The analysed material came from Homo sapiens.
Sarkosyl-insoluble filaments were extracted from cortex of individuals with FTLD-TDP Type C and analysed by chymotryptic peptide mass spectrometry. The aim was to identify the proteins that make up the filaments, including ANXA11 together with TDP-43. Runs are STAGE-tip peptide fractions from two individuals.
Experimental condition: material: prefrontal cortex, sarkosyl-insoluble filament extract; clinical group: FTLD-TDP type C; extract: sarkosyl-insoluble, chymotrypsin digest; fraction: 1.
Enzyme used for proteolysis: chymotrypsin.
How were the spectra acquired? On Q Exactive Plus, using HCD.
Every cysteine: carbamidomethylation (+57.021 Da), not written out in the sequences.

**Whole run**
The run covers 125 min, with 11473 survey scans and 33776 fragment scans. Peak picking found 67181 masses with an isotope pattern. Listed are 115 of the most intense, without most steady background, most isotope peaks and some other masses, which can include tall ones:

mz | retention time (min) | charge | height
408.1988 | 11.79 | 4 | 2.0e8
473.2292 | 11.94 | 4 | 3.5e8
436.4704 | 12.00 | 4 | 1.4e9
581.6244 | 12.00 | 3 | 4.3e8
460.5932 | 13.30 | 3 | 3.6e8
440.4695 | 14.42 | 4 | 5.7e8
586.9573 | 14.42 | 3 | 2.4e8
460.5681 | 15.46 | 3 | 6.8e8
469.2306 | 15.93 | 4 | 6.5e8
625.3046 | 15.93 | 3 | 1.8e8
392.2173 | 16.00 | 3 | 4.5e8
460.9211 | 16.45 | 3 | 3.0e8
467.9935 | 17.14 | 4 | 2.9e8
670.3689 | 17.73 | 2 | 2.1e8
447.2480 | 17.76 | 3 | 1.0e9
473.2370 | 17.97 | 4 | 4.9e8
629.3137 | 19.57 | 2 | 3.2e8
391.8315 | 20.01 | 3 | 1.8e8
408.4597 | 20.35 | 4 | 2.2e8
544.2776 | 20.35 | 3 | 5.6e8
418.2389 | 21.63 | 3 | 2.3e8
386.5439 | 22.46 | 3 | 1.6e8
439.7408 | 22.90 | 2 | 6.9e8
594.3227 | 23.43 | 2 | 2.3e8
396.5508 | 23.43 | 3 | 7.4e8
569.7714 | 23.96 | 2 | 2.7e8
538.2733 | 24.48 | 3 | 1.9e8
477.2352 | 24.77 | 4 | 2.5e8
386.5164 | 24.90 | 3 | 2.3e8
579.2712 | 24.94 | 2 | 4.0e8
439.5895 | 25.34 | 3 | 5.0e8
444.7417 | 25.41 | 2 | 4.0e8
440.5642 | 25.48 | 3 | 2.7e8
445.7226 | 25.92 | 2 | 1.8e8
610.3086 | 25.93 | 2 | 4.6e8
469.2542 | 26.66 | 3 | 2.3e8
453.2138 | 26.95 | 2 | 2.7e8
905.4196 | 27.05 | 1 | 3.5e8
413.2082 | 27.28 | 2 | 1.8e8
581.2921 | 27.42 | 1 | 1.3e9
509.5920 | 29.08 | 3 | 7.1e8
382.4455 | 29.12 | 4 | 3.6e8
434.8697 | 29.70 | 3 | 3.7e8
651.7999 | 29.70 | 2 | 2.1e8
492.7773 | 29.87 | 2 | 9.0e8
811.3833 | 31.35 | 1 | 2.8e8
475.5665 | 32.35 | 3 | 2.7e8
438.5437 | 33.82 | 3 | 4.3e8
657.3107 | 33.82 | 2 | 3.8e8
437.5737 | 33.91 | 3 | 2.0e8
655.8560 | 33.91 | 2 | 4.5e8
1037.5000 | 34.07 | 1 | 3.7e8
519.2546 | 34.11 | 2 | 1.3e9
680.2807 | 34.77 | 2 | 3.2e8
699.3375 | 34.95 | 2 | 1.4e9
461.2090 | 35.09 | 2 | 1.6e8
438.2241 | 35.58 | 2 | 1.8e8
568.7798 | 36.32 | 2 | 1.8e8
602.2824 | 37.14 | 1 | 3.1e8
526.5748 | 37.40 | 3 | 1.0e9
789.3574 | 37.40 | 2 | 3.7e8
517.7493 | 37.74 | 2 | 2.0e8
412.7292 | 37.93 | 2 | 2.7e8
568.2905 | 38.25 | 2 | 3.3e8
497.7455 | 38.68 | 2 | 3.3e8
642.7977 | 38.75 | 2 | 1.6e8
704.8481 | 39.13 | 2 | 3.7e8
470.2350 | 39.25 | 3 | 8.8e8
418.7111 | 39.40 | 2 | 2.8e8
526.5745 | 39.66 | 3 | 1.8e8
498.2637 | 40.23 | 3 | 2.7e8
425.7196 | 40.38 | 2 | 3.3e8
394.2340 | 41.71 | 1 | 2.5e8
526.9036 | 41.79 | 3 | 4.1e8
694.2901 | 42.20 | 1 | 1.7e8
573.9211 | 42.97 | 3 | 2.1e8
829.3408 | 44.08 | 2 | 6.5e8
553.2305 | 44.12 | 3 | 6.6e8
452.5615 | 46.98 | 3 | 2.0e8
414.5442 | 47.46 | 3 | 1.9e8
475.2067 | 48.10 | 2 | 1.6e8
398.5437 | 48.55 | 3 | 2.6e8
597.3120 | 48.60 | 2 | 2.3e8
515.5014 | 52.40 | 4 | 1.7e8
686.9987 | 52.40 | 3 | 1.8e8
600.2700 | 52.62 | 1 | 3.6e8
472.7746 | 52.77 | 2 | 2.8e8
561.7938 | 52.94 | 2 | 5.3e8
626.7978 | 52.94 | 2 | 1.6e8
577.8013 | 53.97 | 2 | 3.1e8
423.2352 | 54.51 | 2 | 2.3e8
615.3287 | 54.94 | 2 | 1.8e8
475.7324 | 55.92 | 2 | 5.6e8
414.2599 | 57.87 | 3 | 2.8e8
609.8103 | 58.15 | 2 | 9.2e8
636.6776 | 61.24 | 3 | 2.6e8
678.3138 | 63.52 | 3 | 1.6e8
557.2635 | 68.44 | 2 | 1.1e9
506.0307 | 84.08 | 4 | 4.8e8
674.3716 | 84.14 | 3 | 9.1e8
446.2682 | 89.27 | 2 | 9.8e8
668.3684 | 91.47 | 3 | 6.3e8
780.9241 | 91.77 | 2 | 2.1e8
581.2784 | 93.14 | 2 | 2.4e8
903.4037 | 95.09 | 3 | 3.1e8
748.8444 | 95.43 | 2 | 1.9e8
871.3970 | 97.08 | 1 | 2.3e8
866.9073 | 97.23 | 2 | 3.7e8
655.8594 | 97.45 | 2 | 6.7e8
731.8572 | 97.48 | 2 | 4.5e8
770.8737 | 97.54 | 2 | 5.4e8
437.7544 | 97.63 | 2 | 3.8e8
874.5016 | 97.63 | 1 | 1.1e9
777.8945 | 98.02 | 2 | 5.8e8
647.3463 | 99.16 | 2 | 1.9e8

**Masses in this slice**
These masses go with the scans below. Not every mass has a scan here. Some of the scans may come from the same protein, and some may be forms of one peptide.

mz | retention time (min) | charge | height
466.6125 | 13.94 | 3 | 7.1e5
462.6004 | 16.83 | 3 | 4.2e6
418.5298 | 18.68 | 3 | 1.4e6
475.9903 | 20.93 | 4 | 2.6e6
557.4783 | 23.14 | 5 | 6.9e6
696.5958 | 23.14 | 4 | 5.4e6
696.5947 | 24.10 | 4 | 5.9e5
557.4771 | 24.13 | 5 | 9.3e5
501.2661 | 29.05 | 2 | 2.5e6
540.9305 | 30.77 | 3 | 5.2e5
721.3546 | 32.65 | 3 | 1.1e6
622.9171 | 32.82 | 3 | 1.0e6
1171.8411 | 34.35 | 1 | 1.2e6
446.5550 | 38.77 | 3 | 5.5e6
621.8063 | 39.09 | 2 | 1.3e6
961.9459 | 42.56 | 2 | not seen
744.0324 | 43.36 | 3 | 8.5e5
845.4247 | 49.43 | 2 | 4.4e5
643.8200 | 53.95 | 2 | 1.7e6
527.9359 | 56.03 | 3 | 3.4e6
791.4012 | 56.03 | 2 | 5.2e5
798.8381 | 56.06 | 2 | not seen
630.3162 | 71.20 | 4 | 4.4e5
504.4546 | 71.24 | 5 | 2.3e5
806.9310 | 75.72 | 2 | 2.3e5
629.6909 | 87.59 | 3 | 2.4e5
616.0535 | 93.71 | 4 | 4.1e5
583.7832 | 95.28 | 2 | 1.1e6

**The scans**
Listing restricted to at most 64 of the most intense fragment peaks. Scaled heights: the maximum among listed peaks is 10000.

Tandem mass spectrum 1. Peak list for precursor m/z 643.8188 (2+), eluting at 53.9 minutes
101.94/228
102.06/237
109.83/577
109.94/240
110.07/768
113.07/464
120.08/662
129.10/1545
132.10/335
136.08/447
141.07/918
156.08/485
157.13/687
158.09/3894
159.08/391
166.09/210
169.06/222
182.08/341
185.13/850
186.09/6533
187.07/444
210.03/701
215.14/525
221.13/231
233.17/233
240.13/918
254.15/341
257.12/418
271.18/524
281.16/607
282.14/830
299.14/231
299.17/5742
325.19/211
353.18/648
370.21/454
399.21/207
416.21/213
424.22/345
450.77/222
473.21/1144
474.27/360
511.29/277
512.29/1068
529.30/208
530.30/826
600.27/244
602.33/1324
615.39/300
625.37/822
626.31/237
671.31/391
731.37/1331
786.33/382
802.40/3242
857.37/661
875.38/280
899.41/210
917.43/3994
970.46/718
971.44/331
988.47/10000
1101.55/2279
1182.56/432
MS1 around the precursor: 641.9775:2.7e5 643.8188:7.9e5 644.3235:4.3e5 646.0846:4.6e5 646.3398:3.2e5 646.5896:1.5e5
Leading candidate: NAIADAEQRGEL
Est. probability: 99%
Not ruled out: n/a
From: Keratin, type II cytoskeletal 5 (KRT5, P13647) (or a close relative), a common contaminant
Assignments: y9 (988.47) | b2 (186.09) | b3 (299.17) | y8 (917.43) | a2 (158.09) | y7 (802.40) | y10 (1101.55) | y6 (731.37) | y5 (602.33) | AI internal (185.13) | b3-NH3 (282.14) | y9-H2O (970.46) | AI-CO internal (157.13) | b4-NH3 (353.18) | b3-H2O (281.16) | a3 (271.18) | b4 (370.21) | AD internal (187.07) | AD-CO internal (159.08) | y4 (474.27) | y1 (132.10) | y9-NH3 (971.44) | immonium E (102.06) | b2-NH3 (169.06)

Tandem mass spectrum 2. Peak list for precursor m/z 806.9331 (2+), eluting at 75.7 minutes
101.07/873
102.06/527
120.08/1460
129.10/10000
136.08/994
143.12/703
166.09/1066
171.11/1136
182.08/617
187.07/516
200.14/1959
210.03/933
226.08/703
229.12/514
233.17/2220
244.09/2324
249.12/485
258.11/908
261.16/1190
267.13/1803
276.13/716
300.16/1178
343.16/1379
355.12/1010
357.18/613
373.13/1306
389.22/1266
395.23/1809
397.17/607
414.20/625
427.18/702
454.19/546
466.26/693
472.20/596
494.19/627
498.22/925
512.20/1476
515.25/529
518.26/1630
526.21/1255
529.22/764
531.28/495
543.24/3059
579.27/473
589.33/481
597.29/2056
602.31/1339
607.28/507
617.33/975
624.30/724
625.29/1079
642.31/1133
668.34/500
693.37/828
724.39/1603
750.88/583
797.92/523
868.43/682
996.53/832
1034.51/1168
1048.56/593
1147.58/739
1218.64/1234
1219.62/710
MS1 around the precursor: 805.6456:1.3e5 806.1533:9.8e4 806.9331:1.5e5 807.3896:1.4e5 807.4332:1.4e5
Leading candidate: IFQEVKSSDIAKTF
Est. probability: 99%
Not ruled out: n/a
From: Plastin-3 (PLS3, P13797)
Assignments: a2 (233.17) | y3 (395.23) | y2 (267.13) | b4 (518.26) | b13²⁺ (724.39) | immonium F (120.08) | b3 (389.22) | b11 (1218.64) | b2 (261.16) | DIA internal (300.16) | b9 (1034.51) | y1 (166.09) | b5 (617.33) | immonium Q (101.07) | y9 (996.53) | b10 (1147.58) | y4 (466.26) | y8 (868.43) | QEV internal (357.18) | immonium E (102.06) | precursor-H2O²⁺ (797.92) | y12-NH3²⁺ (668.34) | y2-H2O (249.12) | a5 (589.33)

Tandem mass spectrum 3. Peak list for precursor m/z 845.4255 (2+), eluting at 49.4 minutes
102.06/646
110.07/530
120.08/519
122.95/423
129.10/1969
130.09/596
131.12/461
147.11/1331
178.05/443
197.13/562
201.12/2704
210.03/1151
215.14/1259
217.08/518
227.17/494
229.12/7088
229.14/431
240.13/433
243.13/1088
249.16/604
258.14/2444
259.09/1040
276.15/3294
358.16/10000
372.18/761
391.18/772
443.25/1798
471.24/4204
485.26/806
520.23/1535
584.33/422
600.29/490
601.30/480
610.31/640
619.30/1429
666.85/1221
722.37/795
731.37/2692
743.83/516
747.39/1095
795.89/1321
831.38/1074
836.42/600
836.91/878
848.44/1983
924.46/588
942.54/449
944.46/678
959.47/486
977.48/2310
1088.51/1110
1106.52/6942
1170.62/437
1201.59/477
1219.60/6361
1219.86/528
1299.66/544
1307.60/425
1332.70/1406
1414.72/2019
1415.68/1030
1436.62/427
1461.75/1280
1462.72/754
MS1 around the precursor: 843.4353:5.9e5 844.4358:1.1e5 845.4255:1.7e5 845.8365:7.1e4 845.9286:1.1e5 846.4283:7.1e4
Leading candidate: LDELICHIGSLASVY
Est. probability: 80%
Not ruled out: n/a
From: AP-2 complex subunit beta (AP2B1, P63010), if the peptide is right
Assignments: b3 (358.16) | b2 (229.12) | y10 (1106.52) | y11 (1219.60) | b4 (471.24) | a2 (201.12) | y13²⁺ (731.37) | IGS internal (258.14) | a4 (443.25) | y12 (1332.70) | y13 (1461.75) | EL-CO internal (215.14) | y12²⁺ (666.85) | y10-H2O (1088.51) | EL internal (243.13) | precursor-NH3²⁺ (836.91) | y13-H2O²⁺ (722.37) | immonium E (102.06) | y11²⁺ (610.31) | precursor-H2O²⁺ (836.42) | immonium H (110.07) | y11-H2O²⁺ (601.30) | y11-H2O (1201.59) | IGS-H2O internal (240.13) | b5 (584.33)

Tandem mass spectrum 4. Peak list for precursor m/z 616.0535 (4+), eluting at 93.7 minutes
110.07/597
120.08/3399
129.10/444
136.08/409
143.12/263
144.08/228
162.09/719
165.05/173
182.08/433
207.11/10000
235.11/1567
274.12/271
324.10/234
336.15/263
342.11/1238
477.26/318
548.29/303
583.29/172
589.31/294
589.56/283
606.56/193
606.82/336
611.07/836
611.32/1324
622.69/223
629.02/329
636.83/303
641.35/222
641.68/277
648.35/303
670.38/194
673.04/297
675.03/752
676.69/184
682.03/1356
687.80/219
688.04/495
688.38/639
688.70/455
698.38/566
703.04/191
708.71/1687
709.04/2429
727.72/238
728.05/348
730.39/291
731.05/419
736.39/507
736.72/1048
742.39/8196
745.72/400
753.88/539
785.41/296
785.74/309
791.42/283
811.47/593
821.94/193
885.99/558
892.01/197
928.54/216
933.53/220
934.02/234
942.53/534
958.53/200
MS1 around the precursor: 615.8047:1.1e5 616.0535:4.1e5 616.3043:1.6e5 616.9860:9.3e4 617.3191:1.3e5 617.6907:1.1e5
Leading candidate: AFNHSADFETVRMIKEKLCY picked at isotope +2
Est. probability: 90%
Not ruled out: n/a
From: Actin-related protein 2 (ACTR2, P61160)
Assignments: immonium F (120.08) | y14³⁺ (611.32) | y2 (342.11) | immonium H (110.07) | y1 (182.08) | immonium Y (136.08) | y7²⁺ (477.26) | y12²⁺ (785.41) | y2-H2O (324.10) | y10²⁺ (670.38) | y4 (583.29)

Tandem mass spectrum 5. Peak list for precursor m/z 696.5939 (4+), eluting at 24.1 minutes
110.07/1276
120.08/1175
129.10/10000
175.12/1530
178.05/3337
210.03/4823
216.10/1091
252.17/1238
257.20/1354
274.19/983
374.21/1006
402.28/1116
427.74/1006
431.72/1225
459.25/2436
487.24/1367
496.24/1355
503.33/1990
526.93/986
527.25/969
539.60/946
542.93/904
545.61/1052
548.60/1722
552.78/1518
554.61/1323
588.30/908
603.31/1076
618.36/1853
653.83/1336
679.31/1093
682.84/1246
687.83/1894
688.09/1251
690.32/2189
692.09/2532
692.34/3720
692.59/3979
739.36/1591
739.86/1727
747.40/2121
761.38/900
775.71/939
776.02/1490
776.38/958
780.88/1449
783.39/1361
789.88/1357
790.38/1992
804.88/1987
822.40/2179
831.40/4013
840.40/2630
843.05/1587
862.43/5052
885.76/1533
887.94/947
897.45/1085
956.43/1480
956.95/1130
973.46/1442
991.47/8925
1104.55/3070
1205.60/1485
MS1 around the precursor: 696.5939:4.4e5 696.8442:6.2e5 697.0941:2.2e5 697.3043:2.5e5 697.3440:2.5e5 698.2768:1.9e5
Leading candidate: KKSDGVKESSESTNTTIEDEDTKVR
Est. probability: 90%
Not ruled out: n/a
Assignments: b2²⁺ (129.10) | y8 (991.47) | y7 (862.43) | b16-H2O²⁺ (831.40) | precursor-NH3⁴⁺ isotope (692.59) | precursor-NH3⁴⁺ (692.34) | y9 (1104.55) | b16²⁺ (840.40) | precursor-H2O⁴⁺ (692.09) | b4 (459.25) | y6 (747.40) | b15²⁺ isotope (790.38) | y4 (503.33) | y14²⁺ (804.88) | y5 (618.36) | b14²⁺ isotope (739.86) | b14²⁺ (739.36) | y23³⁺ (843.05) | y24³⁺ (885.76) | y1 (175.12) | y9²⁺ (552.78) | y10 (1205.60) | y17²⁺ (956.43) | b15-H2O²⁺ (780.88) | y8-H2O (973.46) | y8-H2O²⁺ (487.24) | b15²⁺ (789.88) | y8²⁺ (496.24) | b2 (257.20) | y11²⁺ (653.83) | y4²⁺ (252.17) | y7²⁺ (431.72) | y3 (402.28) | TN internal (216.10) | y10²⁺ (603.31) | y6²⁺ (374.21) | b8-H2O²⁺ (427.74) | b15³⁺ (526.93) | y2 (274.19) | b17-H2O²⁺ (887.94) | y21³⁺ (775.71) | b11²⁺ (588.30) | y13²⁺ (761.38)

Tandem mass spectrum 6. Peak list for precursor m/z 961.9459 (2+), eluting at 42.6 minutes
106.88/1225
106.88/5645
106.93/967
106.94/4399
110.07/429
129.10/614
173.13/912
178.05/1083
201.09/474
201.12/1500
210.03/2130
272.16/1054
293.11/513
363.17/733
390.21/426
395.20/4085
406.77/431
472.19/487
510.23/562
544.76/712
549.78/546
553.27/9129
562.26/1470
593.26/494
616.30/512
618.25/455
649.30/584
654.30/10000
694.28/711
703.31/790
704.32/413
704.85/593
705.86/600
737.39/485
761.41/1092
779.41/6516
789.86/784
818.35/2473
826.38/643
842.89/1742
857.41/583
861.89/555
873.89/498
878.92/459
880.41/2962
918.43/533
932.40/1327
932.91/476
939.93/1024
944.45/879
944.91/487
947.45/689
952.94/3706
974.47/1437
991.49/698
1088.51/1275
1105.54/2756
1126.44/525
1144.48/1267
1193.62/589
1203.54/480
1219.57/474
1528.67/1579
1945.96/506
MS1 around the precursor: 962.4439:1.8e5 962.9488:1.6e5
Leading candidate: SLATQDSDNPDLRDRGY
Est. probability: 99%
Not ruled out: n/a
From: AP-2 complex subunit beta (AP2B1, P63010) (or a close relative)
Assignments: y11²⁺ (654.30) | y9²⁺ (553.27) | y6 (779.41) | y3 (395.20) | precursor-H2O²⁺ (952.94) | y9 (1105.54) | b8 (818.35) | b15²⁺ (842.89) | b14 (1528.67) | b2 (201.12) | y8-NH3 (974.47) | b9 (932.40) | y9-NH3 (1088.51) | b11 (1144.48) | y6-H2O (761.41) | b3 (272.16) | a2 (173.13) | y12-NH3²⁺ (703.31) | y9-NH3²⁺ (544.76) | y8 (991.49) | y14²⁺ (826.38) | y5-NH3 (649.30) | y4 (510.23) | y15²⁺ (861.89) | y16²⁺ (918.43) | b6 (616.30) | y10-NH3 (1203.54)

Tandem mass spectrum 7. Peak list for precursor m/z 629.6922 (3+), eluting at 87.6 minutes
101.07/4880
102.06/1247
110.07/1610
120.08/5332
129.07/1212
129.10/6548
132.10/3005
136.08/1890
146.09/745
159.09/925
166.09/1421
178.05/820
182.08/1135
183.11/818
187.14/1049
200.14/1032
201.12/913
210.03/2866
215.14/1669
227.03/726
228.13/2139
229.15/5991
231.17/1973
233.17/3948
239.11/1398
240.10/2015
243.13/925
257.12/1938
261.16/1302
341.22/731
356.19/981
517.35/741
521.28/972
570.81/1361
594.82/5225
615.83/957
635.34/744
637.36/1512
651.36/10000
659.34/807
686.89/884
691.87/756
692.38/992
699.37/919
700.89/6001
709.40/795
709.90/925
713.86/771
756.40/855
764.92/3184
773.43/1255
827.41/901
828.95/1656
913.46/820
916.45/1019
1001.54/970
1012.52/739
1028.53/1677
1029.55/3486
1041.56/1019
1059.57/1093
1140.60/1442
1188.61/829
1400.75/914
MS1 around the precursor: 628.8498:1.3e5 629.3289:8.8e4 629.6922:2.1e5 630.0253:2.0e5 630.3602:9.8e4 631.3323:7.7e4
Leading candidate: FLKKPSETQELVQQVL
Est. probability: 99%
Not ruled out: n/a
From: AP-2 complex subunit beta (AP2B1, P63010)
Assignments: b11²⁺ (651.36) | b12²⁺ (700.89) | immonium F (120.08) | b10²⁺ (594.82) | immonium Q (101.07) | a2 (233.17) | b13²⁺ (764.92) | y1 (132.10) | VQ internal (228.13) | y2 (231.17) | QQ internal (257.12) | EL-CO internal (215.14) | b14²⁺ (828.95) | b2 (261.16) | immonium E (102.06) | b9 (1059.57) | VQ-CO internal (200.14) | b9-H2O (1041.56) | b12-NH3²⁺ (692.38) | VQQ internal (356.19) | b9-H2O²⁺ (521.28) | EL internal (243.13) | b12 (1400.75) | b13-NH3²⁺ (756.40) | b10 (1188.61) | b12-H2O²⁺ (691.87) | b4 (517.35) | y3-H2O (341.22)

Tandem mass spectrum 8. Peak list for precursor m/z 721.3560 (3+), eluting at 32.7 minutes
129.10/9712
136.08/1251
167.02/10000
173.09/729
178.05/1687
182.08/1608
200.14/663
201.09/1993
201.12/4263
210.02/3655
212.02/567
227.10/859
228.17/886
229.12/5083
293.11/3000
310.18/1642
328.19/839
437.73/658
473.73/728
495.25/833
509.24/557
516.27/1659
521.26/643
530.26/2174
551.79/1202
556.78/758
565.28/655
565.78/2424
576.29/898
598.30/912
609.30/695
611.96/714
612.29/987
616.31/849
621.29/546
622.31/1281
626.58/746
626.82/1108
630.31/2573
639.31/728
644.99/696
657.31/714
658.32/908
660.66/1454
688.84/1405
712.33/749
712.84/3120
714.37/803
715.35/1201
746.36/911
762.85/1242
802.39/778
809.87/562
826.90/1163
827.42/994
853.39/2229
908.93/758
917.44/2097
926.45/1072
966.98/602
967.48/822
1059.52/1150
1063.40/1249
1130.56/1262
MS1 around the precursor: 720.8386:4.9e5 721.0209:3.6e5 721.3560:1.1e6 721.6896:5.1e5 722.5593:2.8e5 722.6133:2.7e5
Leading candidate: DLVKSGNLTEDDKHNNAKY picked at isotope +1
Est. probability: 99%
Not ruled out: n/a
From: Plastin-3 (PLS3, P13797)
Assignments: b2 (229.12) | a2 (201.12) | y15²⁺ (853.39) | y16²⁺ (917.44) | y2 (310.18) | y1 (182.08) | immonium Y (136.08) | b17²⁺ (926.45) | y16³⁺ isotope (612.29) | y6 (746.36) | b3 (328.19) | y8²⁺ (495.25) | y17²⁺ isotope (967.48) | b7 (714.37) | y16-NH3²⁺ (908.93) | y16³⁺ (611.96) | y17³⁺ (644.99) | y5 (609.30) | y7²⁺ (437.73) | y17²⁺ (966.98) | y14²⁺ (809.87)

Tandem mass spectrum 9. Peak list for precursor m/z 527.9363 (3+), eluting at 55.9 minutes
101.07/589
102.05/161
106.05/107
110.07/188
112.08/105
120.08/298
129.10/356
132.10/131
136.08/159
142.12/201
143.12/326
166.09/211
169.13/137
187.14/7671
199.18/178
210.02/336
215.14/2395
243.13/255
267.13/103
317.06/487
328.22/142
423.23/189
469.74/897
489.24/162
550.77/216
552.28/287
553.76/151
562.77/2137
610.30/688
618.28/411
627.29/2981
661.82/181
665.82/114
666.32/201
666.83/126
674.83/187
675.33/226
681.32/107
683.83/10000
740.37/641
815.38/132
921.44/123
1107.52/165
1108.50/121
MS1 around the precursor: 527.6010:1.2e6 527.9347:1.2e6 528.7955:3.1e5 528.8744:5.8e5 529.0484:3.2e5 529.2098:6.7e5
Leading candidate: TLLEGETREERTF picked at isotope +1
Est. probability: 99%
Not ruled out: n/a
From: Plastin-3 (PLS3, P13797)
Assignments: y11²⁺ (683.83) | a2 (187.14) | y10²⁺ (627.29) | b2 (215.14) | y9²⁺ (562.77) | y7²⁺ (469.74) | y12²⁺ (740.37) | y10-H2O²⁺ (618.28) | immonium F (120.08) | y4 (552.28) | LE internal (243.13) | y11-H2O²⁺ isotope (675.33) | y1 (166.09) | y3 (423.23) | y11-H2O²⁺ (674.83) | immonium E (102.05) | b3 (328.22) | y7-NH3 (921.44) | y5 (681.32) | y2 (267.13)

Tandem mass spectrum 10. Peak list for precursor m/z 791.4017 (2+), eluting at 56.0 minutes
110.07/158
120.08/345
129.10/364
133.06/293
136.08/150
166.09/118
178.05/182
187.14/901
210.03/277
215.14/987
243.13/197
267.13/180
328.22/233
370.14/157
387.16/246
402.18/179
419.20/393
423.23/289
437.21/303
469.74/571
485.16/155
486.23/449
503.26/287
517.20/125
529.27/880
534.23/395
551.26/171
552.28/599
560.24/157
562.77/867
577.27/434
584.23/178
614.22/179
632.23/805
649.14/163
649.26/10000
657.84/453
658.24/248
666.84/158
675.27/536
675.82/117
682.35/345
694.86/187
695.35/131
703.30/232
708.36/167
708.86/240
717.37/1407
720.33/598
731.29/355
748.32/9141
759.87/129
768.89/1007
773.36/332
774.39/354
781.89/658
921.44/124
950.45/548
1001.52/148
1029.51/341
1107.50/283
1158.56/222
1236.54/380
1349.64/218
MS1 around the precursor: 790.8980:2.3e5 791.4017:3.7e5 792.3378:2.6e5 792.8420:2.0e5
Leading candidate: TLLEGETREERTF picked at isotope +1
Est. probability: 99%
Not ruled out: n/a
From: Plastin-3 (PLS3, P13797)
Assignments: b2 (215.14) | a2 (187.14) | y9²⁺ (562.77) | precursor-H2O²⁺ (781.89) | y4 (552.28) | y7²⁺ (469.74) | b11²⁺ (657.84) | y10-NH3 (1236.54) | immonium F (120.08) | b9 (1029.51) | y3 (423.23) | y9-NH3 (1107.50) | b12²⁺ isotope (708.86) | b3 (328.22) | b10 (1158.56) | y11-NH3 (1349.64) | y2 (267.13) | b12²⁺ (708.36) | a9 (1001.52) | y7-NH3 (921.44) | y1 (166.09)

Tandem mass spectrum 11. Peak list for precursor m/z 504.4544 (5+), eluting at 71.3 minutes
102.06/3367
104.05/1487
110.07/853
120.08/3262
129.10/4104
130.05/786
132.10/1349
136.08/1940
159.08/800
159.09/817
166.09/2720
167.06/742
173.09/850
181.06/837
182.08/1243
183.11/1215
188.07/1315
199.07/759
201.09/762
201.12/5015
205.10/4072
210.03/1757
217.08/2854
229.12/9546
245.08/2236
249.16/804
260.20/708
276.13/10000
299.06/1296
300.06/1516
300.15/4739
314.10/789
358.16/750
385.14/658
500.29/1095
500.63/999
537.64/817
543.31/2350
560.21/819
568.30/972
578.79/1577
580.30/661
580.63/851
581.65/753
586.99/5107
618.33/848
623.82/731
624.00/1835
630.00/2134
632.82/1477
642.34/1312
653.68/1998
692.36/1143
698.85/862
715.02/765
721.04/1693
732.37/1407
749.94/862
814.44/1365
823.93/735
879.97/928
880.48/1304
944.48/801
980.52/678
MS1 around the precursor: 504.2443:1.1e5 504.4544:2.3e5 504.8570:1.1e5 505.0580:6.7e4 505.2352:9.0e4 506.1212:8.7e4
Leading candidate: LDESDAEMELRAKEEERLNKL
Est. probability: 90%
Not ruled out: n/a
From: Very-long-chain (3R)-3-hydroxyacyl-CoA dehydratase 3 (HACD3, Q9P035)
Assignments: b2 (229.12) | y14³⁺ (586.99) | a2 (201.12) | immonium E (102.06) | y13³⁺ (543.31) | y15³⁺ (630.00) | y16³⁺ (653.68) | y18³⁺ (721.04) | immonium M (104.05) | y1 (132.10) | y14²⁺ isotope (880.48) | y12³⁺ (500.29) | y14²⁺ (879.97) | y12²⁺ (749.94) | b5 (560.21) | y15²⁺ (944.48) | b3 (358.16) | y2 (260.20)

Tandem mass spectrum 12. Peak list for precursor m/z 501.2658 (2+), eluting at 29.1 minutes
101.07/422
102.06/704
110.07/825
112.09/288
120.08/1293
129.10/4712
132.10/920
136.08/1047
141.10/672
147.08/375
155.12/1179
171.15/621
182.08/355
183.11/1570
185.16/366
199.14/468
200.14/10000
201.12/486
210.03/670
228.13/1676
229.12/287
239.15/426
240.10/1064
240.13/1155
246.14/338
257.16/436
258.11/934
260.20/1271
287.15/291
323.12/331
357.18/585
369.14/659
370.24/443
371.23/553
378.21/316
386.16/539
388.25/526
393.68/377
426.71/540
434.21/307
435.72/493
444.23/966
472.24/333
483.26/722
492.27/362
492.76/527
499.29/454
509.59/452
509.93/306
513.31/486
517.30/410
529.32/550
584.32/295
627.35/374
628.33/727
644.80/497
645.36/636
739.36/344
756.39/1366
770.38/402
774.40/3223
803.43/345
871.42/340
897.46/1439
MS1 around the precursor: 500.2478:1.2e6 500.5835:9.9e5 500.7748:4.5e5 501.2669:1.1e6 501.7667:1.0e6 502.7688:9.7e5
Leading candidate: NIEQEQKL
Est. probability: 99%
Not ruled out: n/a
From: Actin-related protein 2 (ACTR2, P61160)
Assignments: a2 (200.14) | y6 (774.40) | b2 (228.13) | y6-H2O (756.39) | y2 (260.20) | EQ-H2O internal (240.10) | EQ internal (258.11) | y1 (132.10) | y5-NH3 (628.33) | immonium E (102.06) | y5 (645.36) | b3 (357.18) | y3-NH3 (371.23) | b7-H2O²⁺ (426.71) | QEQ internal (386.16) | y3 (388.25) | b7²⁺ (435.72) | y3-H2O (370.24) | QK internal (257.16) | immonium Q (101.07) | y4 (517.30)

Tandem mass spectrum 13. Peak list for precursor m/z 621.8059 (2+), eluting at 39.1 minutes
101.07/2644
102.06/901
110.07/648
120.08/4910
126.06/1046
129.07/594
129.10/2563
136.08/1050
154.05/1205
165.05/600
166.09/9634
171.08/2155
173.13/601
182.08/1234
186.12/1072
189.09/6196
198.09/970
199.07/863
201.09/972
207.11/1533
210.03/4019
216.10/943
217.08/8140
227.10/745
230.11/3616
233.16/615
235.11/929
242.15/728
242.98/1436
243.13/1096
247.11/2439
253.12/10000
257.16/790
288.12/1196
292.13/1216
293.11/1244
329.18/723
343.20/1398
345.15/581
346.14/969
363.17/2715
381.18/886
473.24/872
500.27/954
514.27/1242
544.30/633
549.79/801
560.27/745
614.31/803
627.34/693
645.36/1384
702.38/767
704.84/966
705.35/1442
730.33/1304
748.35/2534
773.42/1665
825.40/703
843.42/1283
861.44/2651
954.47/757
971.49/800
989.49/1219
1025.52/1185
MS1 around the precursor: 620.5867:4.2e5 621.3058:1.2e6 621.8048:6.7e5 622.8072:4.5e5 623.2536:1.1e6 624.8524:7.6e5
Leading candidate: SEAGKSTSIQSF picked at isotope +1
Est. probability: 99%
Not ruled out: n/a
From: Plastin-3 (PLS3, P13797)
Assignments: y2 (253.12) | y1 (166.09) | b2 (217.08) | a2 (189.09) | immonium F (120.08) | y3-H2O (363.17) | b9 (861.44) | immonium Q (101.07) | b8 (748.35) | b8-H2O (730.33) | b9-H2O (843.42) | b10 (989.49) | b3 (288.12) | y10 (1025.52) | GK internal (186.12) | EA internal (201.09) | QS-H2O internal (198.09) | QS internal (216.10) | y2-H2O (235.11) | immonium E (102.06) | y3 (381.18) | b5 (473.24) | b2-H2O (199.07) | b10-H2O (971.49) | AGK internal (257.16) | b6 (560.27) | IQ internal (242.15) | SIQ internal (329.18) | AG internal (129.07)

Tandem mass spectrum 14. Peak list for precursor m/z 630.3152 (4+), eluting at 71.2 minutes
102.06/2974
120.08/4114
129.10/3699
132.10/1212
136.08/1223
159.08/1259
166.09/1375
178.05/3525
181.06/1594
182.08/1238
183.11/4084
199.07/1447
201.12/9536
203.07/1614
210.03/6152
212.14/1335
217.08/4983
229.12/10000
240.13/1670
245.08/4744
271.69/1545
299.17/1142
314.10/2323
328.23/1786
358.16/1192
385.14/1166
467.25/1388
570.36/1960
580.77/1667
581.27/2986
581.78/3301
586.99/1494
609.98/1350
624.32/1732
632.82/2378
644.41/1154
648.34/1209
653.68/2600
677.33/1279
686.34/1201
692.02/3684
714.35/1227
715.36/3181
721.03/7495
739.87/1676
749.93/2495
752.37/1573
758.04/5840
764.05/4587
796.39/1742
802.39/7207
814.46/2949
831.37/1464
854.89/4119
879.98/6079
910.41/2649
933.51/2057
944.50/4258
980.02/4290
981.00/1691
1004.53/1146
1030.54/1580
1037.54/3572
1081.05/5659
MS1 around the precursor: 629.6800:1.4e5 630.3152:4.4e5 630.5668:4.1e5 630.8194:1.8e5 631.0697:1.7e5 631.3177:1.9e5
Same neutral mass as scan 11, in a different charge state and at about the same time. The peaks in common include scan 11's b3, y1, y12²⁺, y14²⁺, y14³⁺, y15²⁺, y16³⁺ and y18³⁺.
Leading candidate: LDESDAEMELRAKEEERLNKL
Est. probability: 99%
Not ruled out: n/a
From: Very-long-chain (3R)-3-hydroxyacyl-CoA dehydratase 3 (HACD3, Q9P035)
Assignments: b2 (229.12) | a2 (201.12) | y18³⁺ (721.03) | y20³⁺ (802.39) | y14²⁺ (879.98) | y18²⁺ (1081.05) | ES internal (217.08) | DE internal (245.08) | y19³⁺ (764.05) | y16²⁺ (980.02) | y15²⁺ (944.50) | y17³⁺ (692.02) | y17²⁺ (1037.54) | immonium E (102.06) | y13²⁺ (814.46) | y16³⁺ (653.68) | y12²⁺ (749.93) | b20³⁺ (796.39) | SD internal (203.07) | y14³⁺ (586.99) | ES-H2O internal (199.07) | y1 (132.10) | b3 (358.16)

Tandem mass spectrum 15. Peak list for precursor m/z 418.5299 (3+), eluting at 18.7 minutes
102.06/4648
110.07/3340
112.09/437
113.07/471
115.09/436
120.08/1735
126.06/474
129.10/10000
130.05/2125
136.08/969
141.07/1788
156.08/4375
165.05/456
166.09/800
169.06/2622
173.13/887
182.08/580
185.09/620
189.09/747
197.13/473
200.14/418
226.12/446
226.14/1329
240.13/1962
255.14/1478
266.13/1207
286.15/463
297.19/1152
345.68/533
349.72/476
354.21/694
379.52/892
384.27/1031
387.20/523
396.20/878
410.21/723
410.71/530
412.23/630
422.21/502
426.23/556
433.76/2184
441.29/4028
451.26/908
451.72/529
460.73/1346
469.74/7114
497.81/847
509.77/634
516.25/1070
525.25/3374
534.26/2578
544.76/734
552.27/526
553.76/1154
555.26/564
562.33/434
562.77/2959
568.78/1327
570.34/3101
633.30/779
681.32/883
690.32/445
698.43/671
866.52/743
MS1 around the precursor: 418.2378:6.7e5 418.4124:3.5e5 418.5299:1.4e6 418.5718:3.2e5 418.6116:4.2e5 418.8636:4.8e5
Leading candidate: EGETREERTF
Est. probability: 99%
Not ruled out: n/a
From: Plastin-3 (PLS3, P13797) (or a close relative)
Assignments: y7²⁺ (469.74) | a1 (102.06) | y8-H2O²⁺ (525.25) | y9²⁺ (562.77) | b2-H2O (169.06) | y8²⁺ (534.26) | immonium F (120.08) | y7-H2O²⁺ (460.73) | y9-H2O²⁺ (553.76) | y5 (681.32) | y1 (166.09) | y6-H2O²⁺ (410.21) | y6-NH3²⁺ (410.71) | y4 (552.27) | ETR internal (387.20) | immonium R-NH3 (112.09)

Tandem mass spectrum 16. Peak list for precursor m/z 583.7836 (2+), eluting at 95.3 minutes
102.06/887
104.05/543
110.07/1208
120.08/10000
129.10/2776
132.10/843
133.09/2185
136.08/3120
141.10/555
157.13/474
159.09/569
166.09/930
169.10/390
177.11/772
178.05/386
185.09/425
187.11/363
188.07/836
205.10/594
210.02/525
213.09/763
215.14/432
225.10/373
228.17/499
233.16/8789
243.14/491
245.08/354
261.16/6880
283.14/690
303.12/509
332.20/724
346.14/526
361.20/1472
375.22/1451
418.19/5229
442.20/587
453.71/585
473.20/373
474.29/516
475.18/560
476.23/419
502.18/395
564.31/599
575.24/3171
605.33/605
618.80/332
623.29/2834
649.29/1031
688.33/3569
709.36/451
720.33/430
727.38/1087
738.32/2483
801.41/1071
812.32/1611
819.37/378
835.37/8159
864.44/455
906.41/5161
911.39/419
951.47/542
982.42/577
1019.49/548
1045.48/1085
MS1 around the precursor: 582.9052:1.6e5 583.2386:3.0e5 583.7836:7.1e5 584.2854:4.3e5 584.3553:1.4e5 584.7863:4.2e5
Leading candidate: FLAPDFDRW
Est. probability: 99%
Not ruled out: n/a
From: Very-long-chain (3R)-3-hydroxyacyl-CoA dehydratase 3 (HACD3, Q9P035)
Assignments: immonium F (120.08) | a2 (233.16) | y6 (835.37) | b2 (261.16) | y6²⁺ (418.19) | y7 (906.41) | y4 (623.29) | y5 (738.32) | y2 (361.20) | PD internal (213.09) | b3 (332.20) | y1 (205.10) | y7²⁺ (453.71) | immonium W (159.09) | PDFD internal (475.18) | AP-CO internal (141.10) | y8 (1019.49) | PD-CO internal (185.09) | AP internal (169.10)

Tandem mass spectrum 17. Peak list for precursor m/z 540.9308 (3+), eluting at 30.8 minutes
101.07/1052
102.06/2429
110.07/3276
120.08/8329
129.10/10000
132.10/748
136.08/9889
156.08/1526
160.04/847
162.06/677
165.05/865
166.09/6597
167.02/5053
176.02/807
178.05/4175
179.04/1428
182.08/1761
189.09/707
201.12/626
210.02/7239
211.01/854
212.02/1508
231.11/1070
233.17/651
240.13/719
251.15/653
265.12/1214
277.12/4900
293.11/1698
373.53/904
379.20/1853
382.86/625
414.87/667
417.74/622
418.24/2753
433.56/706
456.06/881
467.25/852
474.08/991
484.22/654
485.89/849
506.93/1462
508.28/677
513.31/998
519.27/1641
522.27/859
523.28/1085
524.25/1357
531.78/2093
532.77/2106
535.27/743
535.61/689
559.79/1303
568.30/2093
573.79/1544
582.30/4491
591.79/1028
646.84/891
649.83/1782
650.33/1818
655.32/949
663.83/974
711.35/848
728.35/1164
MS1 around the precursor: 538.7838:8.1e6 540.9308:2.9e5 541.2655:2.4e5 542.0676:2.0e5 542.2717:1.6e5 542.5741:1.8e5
Leading candidate: KAQGHGAKGDNVYEF
Est. probability: 90%
Not ruled out: n/a
From: Very-long-chain (3R)-3-hydroxyacyl-CoA dehydratase 3 (HACD3, Q9P035)
Assignments: immonium Y (136.08) | immonium F (120.08) | y1 (166.09) | y2-H2O (277.12) | b12²⁺ (582.30) | immonium H (110.07) | immonium E (102.06) | b11²⁺ (532.77) | b7 (650.33) | b12-NH3²⁺ (573.79) | b11-NH3²⁺ (524.25) | b14²⁺ (728.35) | immonium Q (101.07) | b13²⁺ (663.83) | b13-NH3²⁺ (655.32) | b5 (522.27) | precursor-NH3³⁺ (535.27)

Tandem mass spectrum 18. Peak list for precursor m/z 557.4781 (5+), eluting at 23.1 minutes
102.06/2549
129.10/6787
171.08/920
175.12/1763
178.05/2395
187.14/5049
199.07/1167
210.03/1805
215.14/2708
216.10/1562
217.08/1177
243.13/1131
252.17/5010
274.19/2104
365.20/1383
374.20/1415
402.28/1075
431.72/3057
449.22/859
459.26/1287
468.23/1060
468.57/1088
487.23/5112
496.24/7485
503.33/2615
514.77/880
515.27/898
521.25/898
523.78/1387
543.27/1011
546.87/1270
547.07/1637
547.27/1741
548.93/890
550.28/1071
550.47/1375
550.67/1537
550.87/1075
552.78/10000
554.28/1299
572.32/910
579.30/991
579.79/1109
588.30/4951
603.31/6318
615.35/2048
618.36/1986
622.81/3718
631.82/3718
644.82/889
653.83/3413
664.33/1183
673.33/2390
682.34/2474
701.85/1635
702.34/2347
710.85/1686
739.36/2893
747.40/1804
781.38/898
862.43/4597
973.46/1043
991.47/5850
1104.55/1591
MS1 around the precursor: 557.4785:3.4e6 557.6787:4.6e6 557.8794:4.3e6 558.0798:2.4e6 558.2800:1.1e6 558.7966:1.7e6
The same neutral mass as scan 5, in a different charge state. Shared peaks include that scan's y7, y7²⁺, y8, y8²⁺, y9, y9²⁺, y10²⁺ and y11²⁺.
Leading candidate: KKSDGVKESSESTNTTIEDEDTKVR
Est. probability: 90%
Not ruled out: n/a
Assignments: y9²⁺ (552.78) | y8²⁺ (496.24) | b2²⁺ (129.10) | y10²⁺ (603.31) | y8 (991.47) | y8-H2O²⁺ (487.23) | TI-CO internal (187.14) | y4²⁺ (252.17) | b11²⁺ (588.30) | y7 (862.43) | b12-H2O²⁺ (622.81) | b12²⁺ (631.82) | y11²⁺ (653.83) | y7²⁺ (431.72) | b14²⁺ (739.36) | TI internal (215.14) | y4 (503.33) | immonium E (102.06) | b13²⁺ (682.34) | b13-H2O²⁺ (673.33) | y12-NH3²⁺ (702.34) | y2 (274.19) | b6 (615.35) | y5 (618.36) | y6 (747.40) | y1 (175.12) | y12²⁺ (710.85) | y12-H2O²⁺ (701.85) | y9 (1104.55) | TN internal (216.10) | y6²⁺ (374.20) | b10²⁺ (523.78) | y6-H2O²⁺ (365.20) | b4 (459.26) | ES internal (217.08) | ES-H2O internal (199.07) | IE internal (243.13) | b11-NH3²⁺ (579.79) | y3 (402.28) | y8-H2O (973.46) | b11-H2O²⁺ (579.30) | b10-NH3²⁺ (515.27) | b15-NH3²⁺ (781.38) | y11-H2O²⁺ (644.82) | b10-H2O²⁺ (514.77)

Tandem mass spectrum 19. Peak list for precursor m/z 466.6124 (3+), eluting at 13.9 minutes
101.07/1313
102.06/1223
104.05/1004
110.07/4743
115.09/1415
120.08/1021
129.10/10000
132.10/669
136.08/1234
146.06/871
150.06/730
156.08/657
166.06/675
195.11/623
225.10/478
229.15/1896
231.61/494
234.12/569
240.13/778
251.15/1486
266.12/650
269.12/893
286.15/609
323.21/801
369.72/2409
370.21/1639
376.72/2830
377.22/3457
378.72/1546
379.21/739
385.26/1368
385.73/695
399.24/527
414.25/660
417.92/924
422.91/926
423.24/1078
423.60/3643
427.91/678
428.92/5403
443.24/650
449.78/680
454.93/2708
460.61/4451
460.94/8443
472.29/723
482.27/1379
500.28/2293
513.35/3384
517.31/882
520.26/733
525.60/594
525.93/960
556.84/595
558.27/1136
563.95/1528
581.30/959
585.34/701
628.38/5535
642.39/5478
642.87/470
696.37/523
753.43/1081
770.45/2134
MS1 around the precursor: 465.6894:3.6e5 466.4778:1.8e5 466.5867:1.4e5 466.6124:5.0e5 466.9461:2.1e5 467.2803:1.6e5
Leading candidate: ERLTKQEKRPL
Est. probability: 99%
Not ruled out: n/a
From: Very-long-chain (3R)-3-hydroxyacyl-CoA dehydratase 3 (HACD3, Q9P035)
Assignments: precursor-NH3³⁺ (460.94) | b5 (628.38) | y5 (642.39) | precursor-H2O³⁺ (460.61) | y10³⁺ (423.60) | y6-NH3²⁺ (377.22) | y4 (513.35) | y6-H2O²⁺ (376.72) | b6-H2O²⁺ (369.72) | b4 (500.28) | y6 (770.45) | y2 (229.15) | b6-NH3²⁺ (370.21) | b6²⁺ (378.72) | b4-H2O (482.27) | y3 (385.26) | immonium Q (101.07) | a1 (102.06) | y6-NH3 (753.43) | b2-NH3 (269.12) | a4 (472.29) | b9²⁺ (585.34) | y6²⁺ (385.73) | y7²⁺ (449.78) | y1 (132.10) | EKR internal (414.25) | b7²⁺ (443.24) | b2 (286.15) | y9²⁺ (556.84) | b3 (399.24)

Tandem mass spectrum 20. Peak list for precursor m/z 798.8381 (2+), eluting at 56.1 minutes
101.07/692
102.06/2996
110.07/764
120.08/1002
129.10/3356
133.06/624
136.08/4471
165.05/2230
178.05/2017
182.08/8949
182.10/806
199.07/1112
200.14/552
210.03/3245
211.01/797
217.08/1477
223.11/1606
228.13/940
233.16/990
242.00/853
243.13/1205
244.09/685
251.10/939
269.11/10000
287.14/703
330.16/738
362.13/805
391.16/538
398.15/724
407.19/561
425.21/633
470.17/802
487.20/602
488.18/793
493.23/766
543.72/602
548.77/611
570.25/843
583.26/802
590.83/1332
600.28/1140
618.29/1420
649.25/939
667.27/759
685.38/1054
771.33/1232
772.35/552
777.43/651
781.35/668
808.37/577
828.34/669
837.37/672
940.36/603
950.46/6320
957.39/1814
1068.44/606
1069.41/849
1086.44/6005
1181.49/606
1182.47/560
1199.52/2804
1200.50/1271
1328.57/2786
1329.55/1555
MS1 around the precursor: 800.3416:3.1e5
Leading candidate: KYDYNSGEELESY
Est. probability: 99%
Not ruled out: n/a
From: Serine-threonine kinase receptor-associated protein (STRAP, Q9Y3F4)
Assignments: y2 (269.11) | y1 (182.08) | b9 (1086.44) | immonium Y (136.08) | immonium E (102.06) | b10 (1199.52) | b11 (1328.57) | b8 (957.39) | ES internal (217.08) | b6 (771.33) | EL internal (243.13) | ES-H2O internal (199.07) | y2-H2O (251.10) | b9-NH3 (1069.41) | b4 (570.25) | y4-H2O (493.23) | b5-NH3 (667.27) | LES internal (330.16) | y3 (398.15) | b9²⁺ (543.72) | b3 (407.19)

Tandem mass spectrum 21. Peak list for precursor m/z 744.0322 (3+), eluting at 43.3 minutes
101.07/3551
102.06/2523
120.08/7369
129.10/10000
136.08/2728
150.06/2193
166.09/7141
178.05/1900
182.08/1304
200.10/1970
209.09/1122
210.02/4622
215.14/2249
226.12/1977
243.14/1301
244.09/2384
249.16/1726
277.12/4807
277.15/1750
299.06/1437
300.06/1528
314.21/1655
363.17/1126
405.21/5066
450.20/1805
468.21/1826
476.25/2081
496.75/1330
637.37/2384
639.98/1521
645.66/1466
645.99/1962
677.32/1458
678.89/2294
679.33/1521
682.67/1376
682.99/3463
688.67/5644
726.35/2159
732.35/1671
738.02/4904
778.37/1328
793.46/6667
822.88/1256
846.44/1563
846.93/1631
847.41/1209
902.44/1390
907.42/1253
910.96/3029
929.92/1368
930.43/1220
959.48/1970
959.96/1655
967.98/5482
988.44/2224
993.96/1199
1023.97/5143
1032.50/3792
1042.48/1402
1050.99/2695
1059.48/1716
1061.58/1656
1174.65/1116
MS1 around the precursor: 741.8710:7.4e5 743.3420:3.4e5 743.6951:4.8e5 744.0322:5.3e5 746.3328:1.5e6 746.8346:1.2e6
Leading candidate: KNKYEDEINKRTTAENEF picked at isotope +1
Est. probability: 99%
Not ruled out: n/a
From: Keratin, type II cytoskeletal 5 (KRT5, P13647) (or a close relative), a common contaminant
Assignments: immonium F (120.08) | y1 (166.09) | b16²⁺ (967.98) | precursor-NH3³⁺ (738.02) | y2-H2O (277.12) | b17²⁺ (1032.50) | b15²⁺ (910.96) | immonium Y (136.08) | y17²⁺ (1050.99) | immonium E (102.06) | y12²⁺ (726.35) | b2-NH3 (226.12) | b16-NH3²⁺ (959.48) | b14²⁺ (846.44) | y17-NH3²⁺ (1042.48) | b15-NH3²⁺ (902.44) | y15²⁺ (929.92) | b6 (778.37) | b2 (243.14) | b7 (907.42) | y16²⁺ (993.96)

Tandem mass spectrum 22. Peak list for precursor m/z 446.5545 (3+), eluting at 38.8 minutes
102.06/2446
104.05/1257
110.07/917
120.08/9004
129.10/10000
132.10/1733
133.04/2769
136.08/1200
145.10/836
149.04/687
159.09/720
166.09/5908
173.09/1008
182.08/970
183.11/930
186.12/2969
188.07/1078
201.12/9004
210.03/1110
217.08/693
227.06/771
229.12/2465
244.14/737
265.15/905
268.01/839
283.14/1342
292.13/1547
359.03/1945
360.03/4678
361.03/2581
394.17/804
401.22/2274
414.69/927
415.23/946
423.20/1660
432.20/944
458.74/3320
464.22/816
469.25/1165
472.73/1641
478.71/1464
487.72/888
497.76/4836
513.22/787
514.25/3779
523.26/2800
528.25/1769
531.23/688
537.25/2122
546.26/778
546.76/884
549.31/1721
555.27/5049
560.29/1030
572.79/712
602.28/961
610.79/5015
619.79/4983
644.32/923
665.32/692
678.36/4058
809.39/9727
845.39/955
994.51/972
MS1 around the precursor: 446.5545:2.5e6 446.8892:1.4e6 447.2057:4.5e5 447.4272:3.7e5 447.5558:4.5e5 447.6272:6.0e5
Leading candidate: VEDGKMERQVF
Est. probability: 99%
Not ruled out: n/a
From: AP-2 complex subunit beta (AP2B1, P63010)
Assignments: y6 (809.39) | immonium F (120.08) | a2 (201.12) | y1 (166.09) | y9²⁺ (555.27) | y10-H2O²⁺ (610.79) | y10²⁺ (619.79) | y8²⁺ (497.76) | y5 (678.36) | GK internal (186.12) | b2 (229.12) | immonium E (102.06) | b9²⁺ (537.25) | b9-H2O²⁺ (528.25) | y4 (549.31) | immonium M (104.05) | y7²⁺ (469.25) | y8 (994.51) | y2 (265.15) | y9-NH3²⁺ (546.76) | b8-H2O²⁺ (464.22)

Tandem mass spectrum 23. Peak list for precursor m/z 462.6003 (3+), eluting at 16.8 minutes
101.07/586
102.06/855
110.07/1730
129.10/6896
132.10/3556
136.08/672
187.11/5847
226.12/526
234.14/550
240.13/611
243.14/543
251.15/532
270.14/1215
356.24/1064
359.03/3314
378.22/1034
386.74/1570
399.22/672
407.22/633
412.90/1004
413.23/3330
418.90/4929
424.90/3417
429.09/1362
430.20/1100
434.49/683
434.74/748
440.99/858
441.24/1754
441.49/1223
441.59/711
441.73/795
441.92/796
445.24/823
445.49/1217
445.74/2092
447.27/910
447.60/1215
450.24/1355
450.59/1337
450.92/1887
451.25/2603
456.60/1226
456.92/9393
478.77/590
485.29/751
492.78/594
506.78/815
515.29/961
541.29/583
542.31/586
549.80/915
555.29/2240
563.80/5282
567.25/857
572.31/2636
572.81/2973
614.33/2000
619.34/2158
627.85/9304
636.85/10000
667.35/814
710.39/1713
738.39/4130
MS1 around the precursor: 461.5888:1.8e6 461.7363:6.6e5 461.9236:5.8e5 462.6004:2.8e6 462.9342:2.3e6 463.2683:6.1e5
Leading candidate: RAKEEERLNKL
Est. probability: 99%
Not ruled out: n/a
From: Very-long-chain (3R)-3-hydroxyacyl-CoA dehydratase 3 (HACD3, Q9P035)
Assignments: precursor-NH3³⁺ (456.92) | b10²⁺ (627.85) | b9²⁺ (563.80) | y1 (132.10) | y7²⁺ (451.25) | b9-NH3²⁺ (555.29) | b10-NH3²⁺ (619.34) | b5 (614.33) | b7-H2O²⁺ (441.24) | y6²⁺ (386.74) | b7²⁺ (450.24) | precursor-H2O³⁺ (456.60) | b3 (356.24) | y6-NH3²⁺ (378.22) | immonium E (102.06) | b8²⁺ (506.78) | b7-NH3²⁺ (441.73) | b4 (485.29) | b4-H2O²⁺ (234.14) | b4²⁺ (243.14)

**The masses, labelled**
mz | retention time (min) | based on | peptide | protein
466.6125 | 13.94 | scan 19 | ERLTKQEKRPL | HACD3
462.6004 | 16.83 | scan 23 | RAKEEERLNKL | HACD3
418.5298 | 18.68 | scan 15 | EGETREERTF | PLS3 (or a close relative)
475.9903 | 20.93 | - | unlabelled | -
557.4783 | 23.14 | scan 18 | KKSDGVKESSESTNTTIEDEDTKVR | -
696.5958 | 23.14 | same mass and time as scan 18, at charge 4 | KKSDGVKESSESTNTTIEDEDTKVR | -
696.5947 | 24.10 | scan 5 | KKSDGVKESSESTNTTIEDEDTKVR | -
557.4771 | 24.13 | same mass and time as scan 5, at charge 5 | KKSDGVKESSESTNTTIEDEDTKVR | -
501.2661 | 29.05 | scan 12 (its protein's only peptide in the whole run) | NIEQEQKL | ACTR2 (rests on one peptide)
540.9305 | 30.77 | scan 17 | KAQGHGAKGDNVYEF | HACD3
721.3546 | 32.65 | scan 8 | DLVKSGNLTEDDKHNNAKY picked at isotope +1 | PLS3
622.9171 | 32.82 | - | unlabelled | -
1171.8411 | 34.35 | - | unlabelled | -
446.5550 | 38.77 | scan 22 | VEDGKMERQVF | AP2B1
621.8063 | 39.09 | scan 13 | SEAGKSTSIQSF picked at isotope +1 | PLS3
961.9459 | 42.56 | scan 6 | SLATQDSDNPDLRDRGY | AP2B1 (or a close relative)
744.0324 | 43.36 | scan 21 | KNKYEDEINKRTTAENEF picked at isotope +1 | KRT5 (or a close relative), a contaminant
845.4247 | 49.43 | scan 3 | LDELICHIGSLASVY (uncertain) | AP2B1, if the peptide is right
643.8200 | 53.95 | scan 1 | NAIADAEQRGEL | KRT5 (or a close relative), a contaminant
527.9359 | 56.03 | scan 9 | TLLEGETREERTF picked at isotope +1 | PLS3
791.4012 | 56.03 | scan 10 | TLLEGETREERTF picked at isotope +1 | PLS3
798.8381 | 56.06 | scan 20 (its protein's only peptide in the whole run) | KYDYNSGEELESY | STRAP (rests on one peptide)
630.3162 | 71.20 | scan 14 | LDESDAEMELRAKEEERLNKL | HACD3
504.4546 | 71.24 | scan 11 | LDESDAEMELRAKEEERLNKL | HACD3
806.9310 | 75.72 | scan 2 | IFQEVKSSDIAKTF | PLS3
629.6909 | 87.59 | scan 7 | FLKKPSETQELVQQVL | AP2B1
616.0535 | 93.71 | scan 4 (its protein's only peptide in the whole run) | AFNHSADFETVRMIKEKLCY picked at isotope +2 | ACTR2 (rests on one peptide)
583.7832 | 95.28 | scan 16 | FLAPDFDRW | HACD3

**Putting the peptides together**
- Scans 1 and 21: 2 peptides of Keratin, type II cytoskeletal 5 (KRT5, P13647), a common contaminant. These scans cover residues 255-272 and 412-423 of its 590 residues.
- Scans 2, 8, 9, 10, 13 and 15: 5 peptides of Plastin-3 (PLS3, P13797). These scans cover residues 80-93, 391-403, 533-544 and 570-588 of its 630 residues. 1 of the peptides could also come from a close relative.
- Scans 4 and 12: 2 peptides of Actin-related protein 2 (ACTR2, P61160). These scans cover residues 203-222 and 226-233 of its 394 residues.
- Scans 6, 7 and 22: 3 peptides of AP-2 complex subunit beta (AP2B1, P63010). These scans cover residues 492-524 and 827-837 of its 937 residues. 1 of the peptides could also come from a close relative. Scan 3 may belong here too.
- Scans 11, 14, 16, 17, 19 and 23: 5 peptides of Very-long-chain (3R)-3-hydroxyacyl-CoA dehydratase 3 (HACD3, Q9P035). These scans cover residues 43-57 and 91-131 of its 362 residues.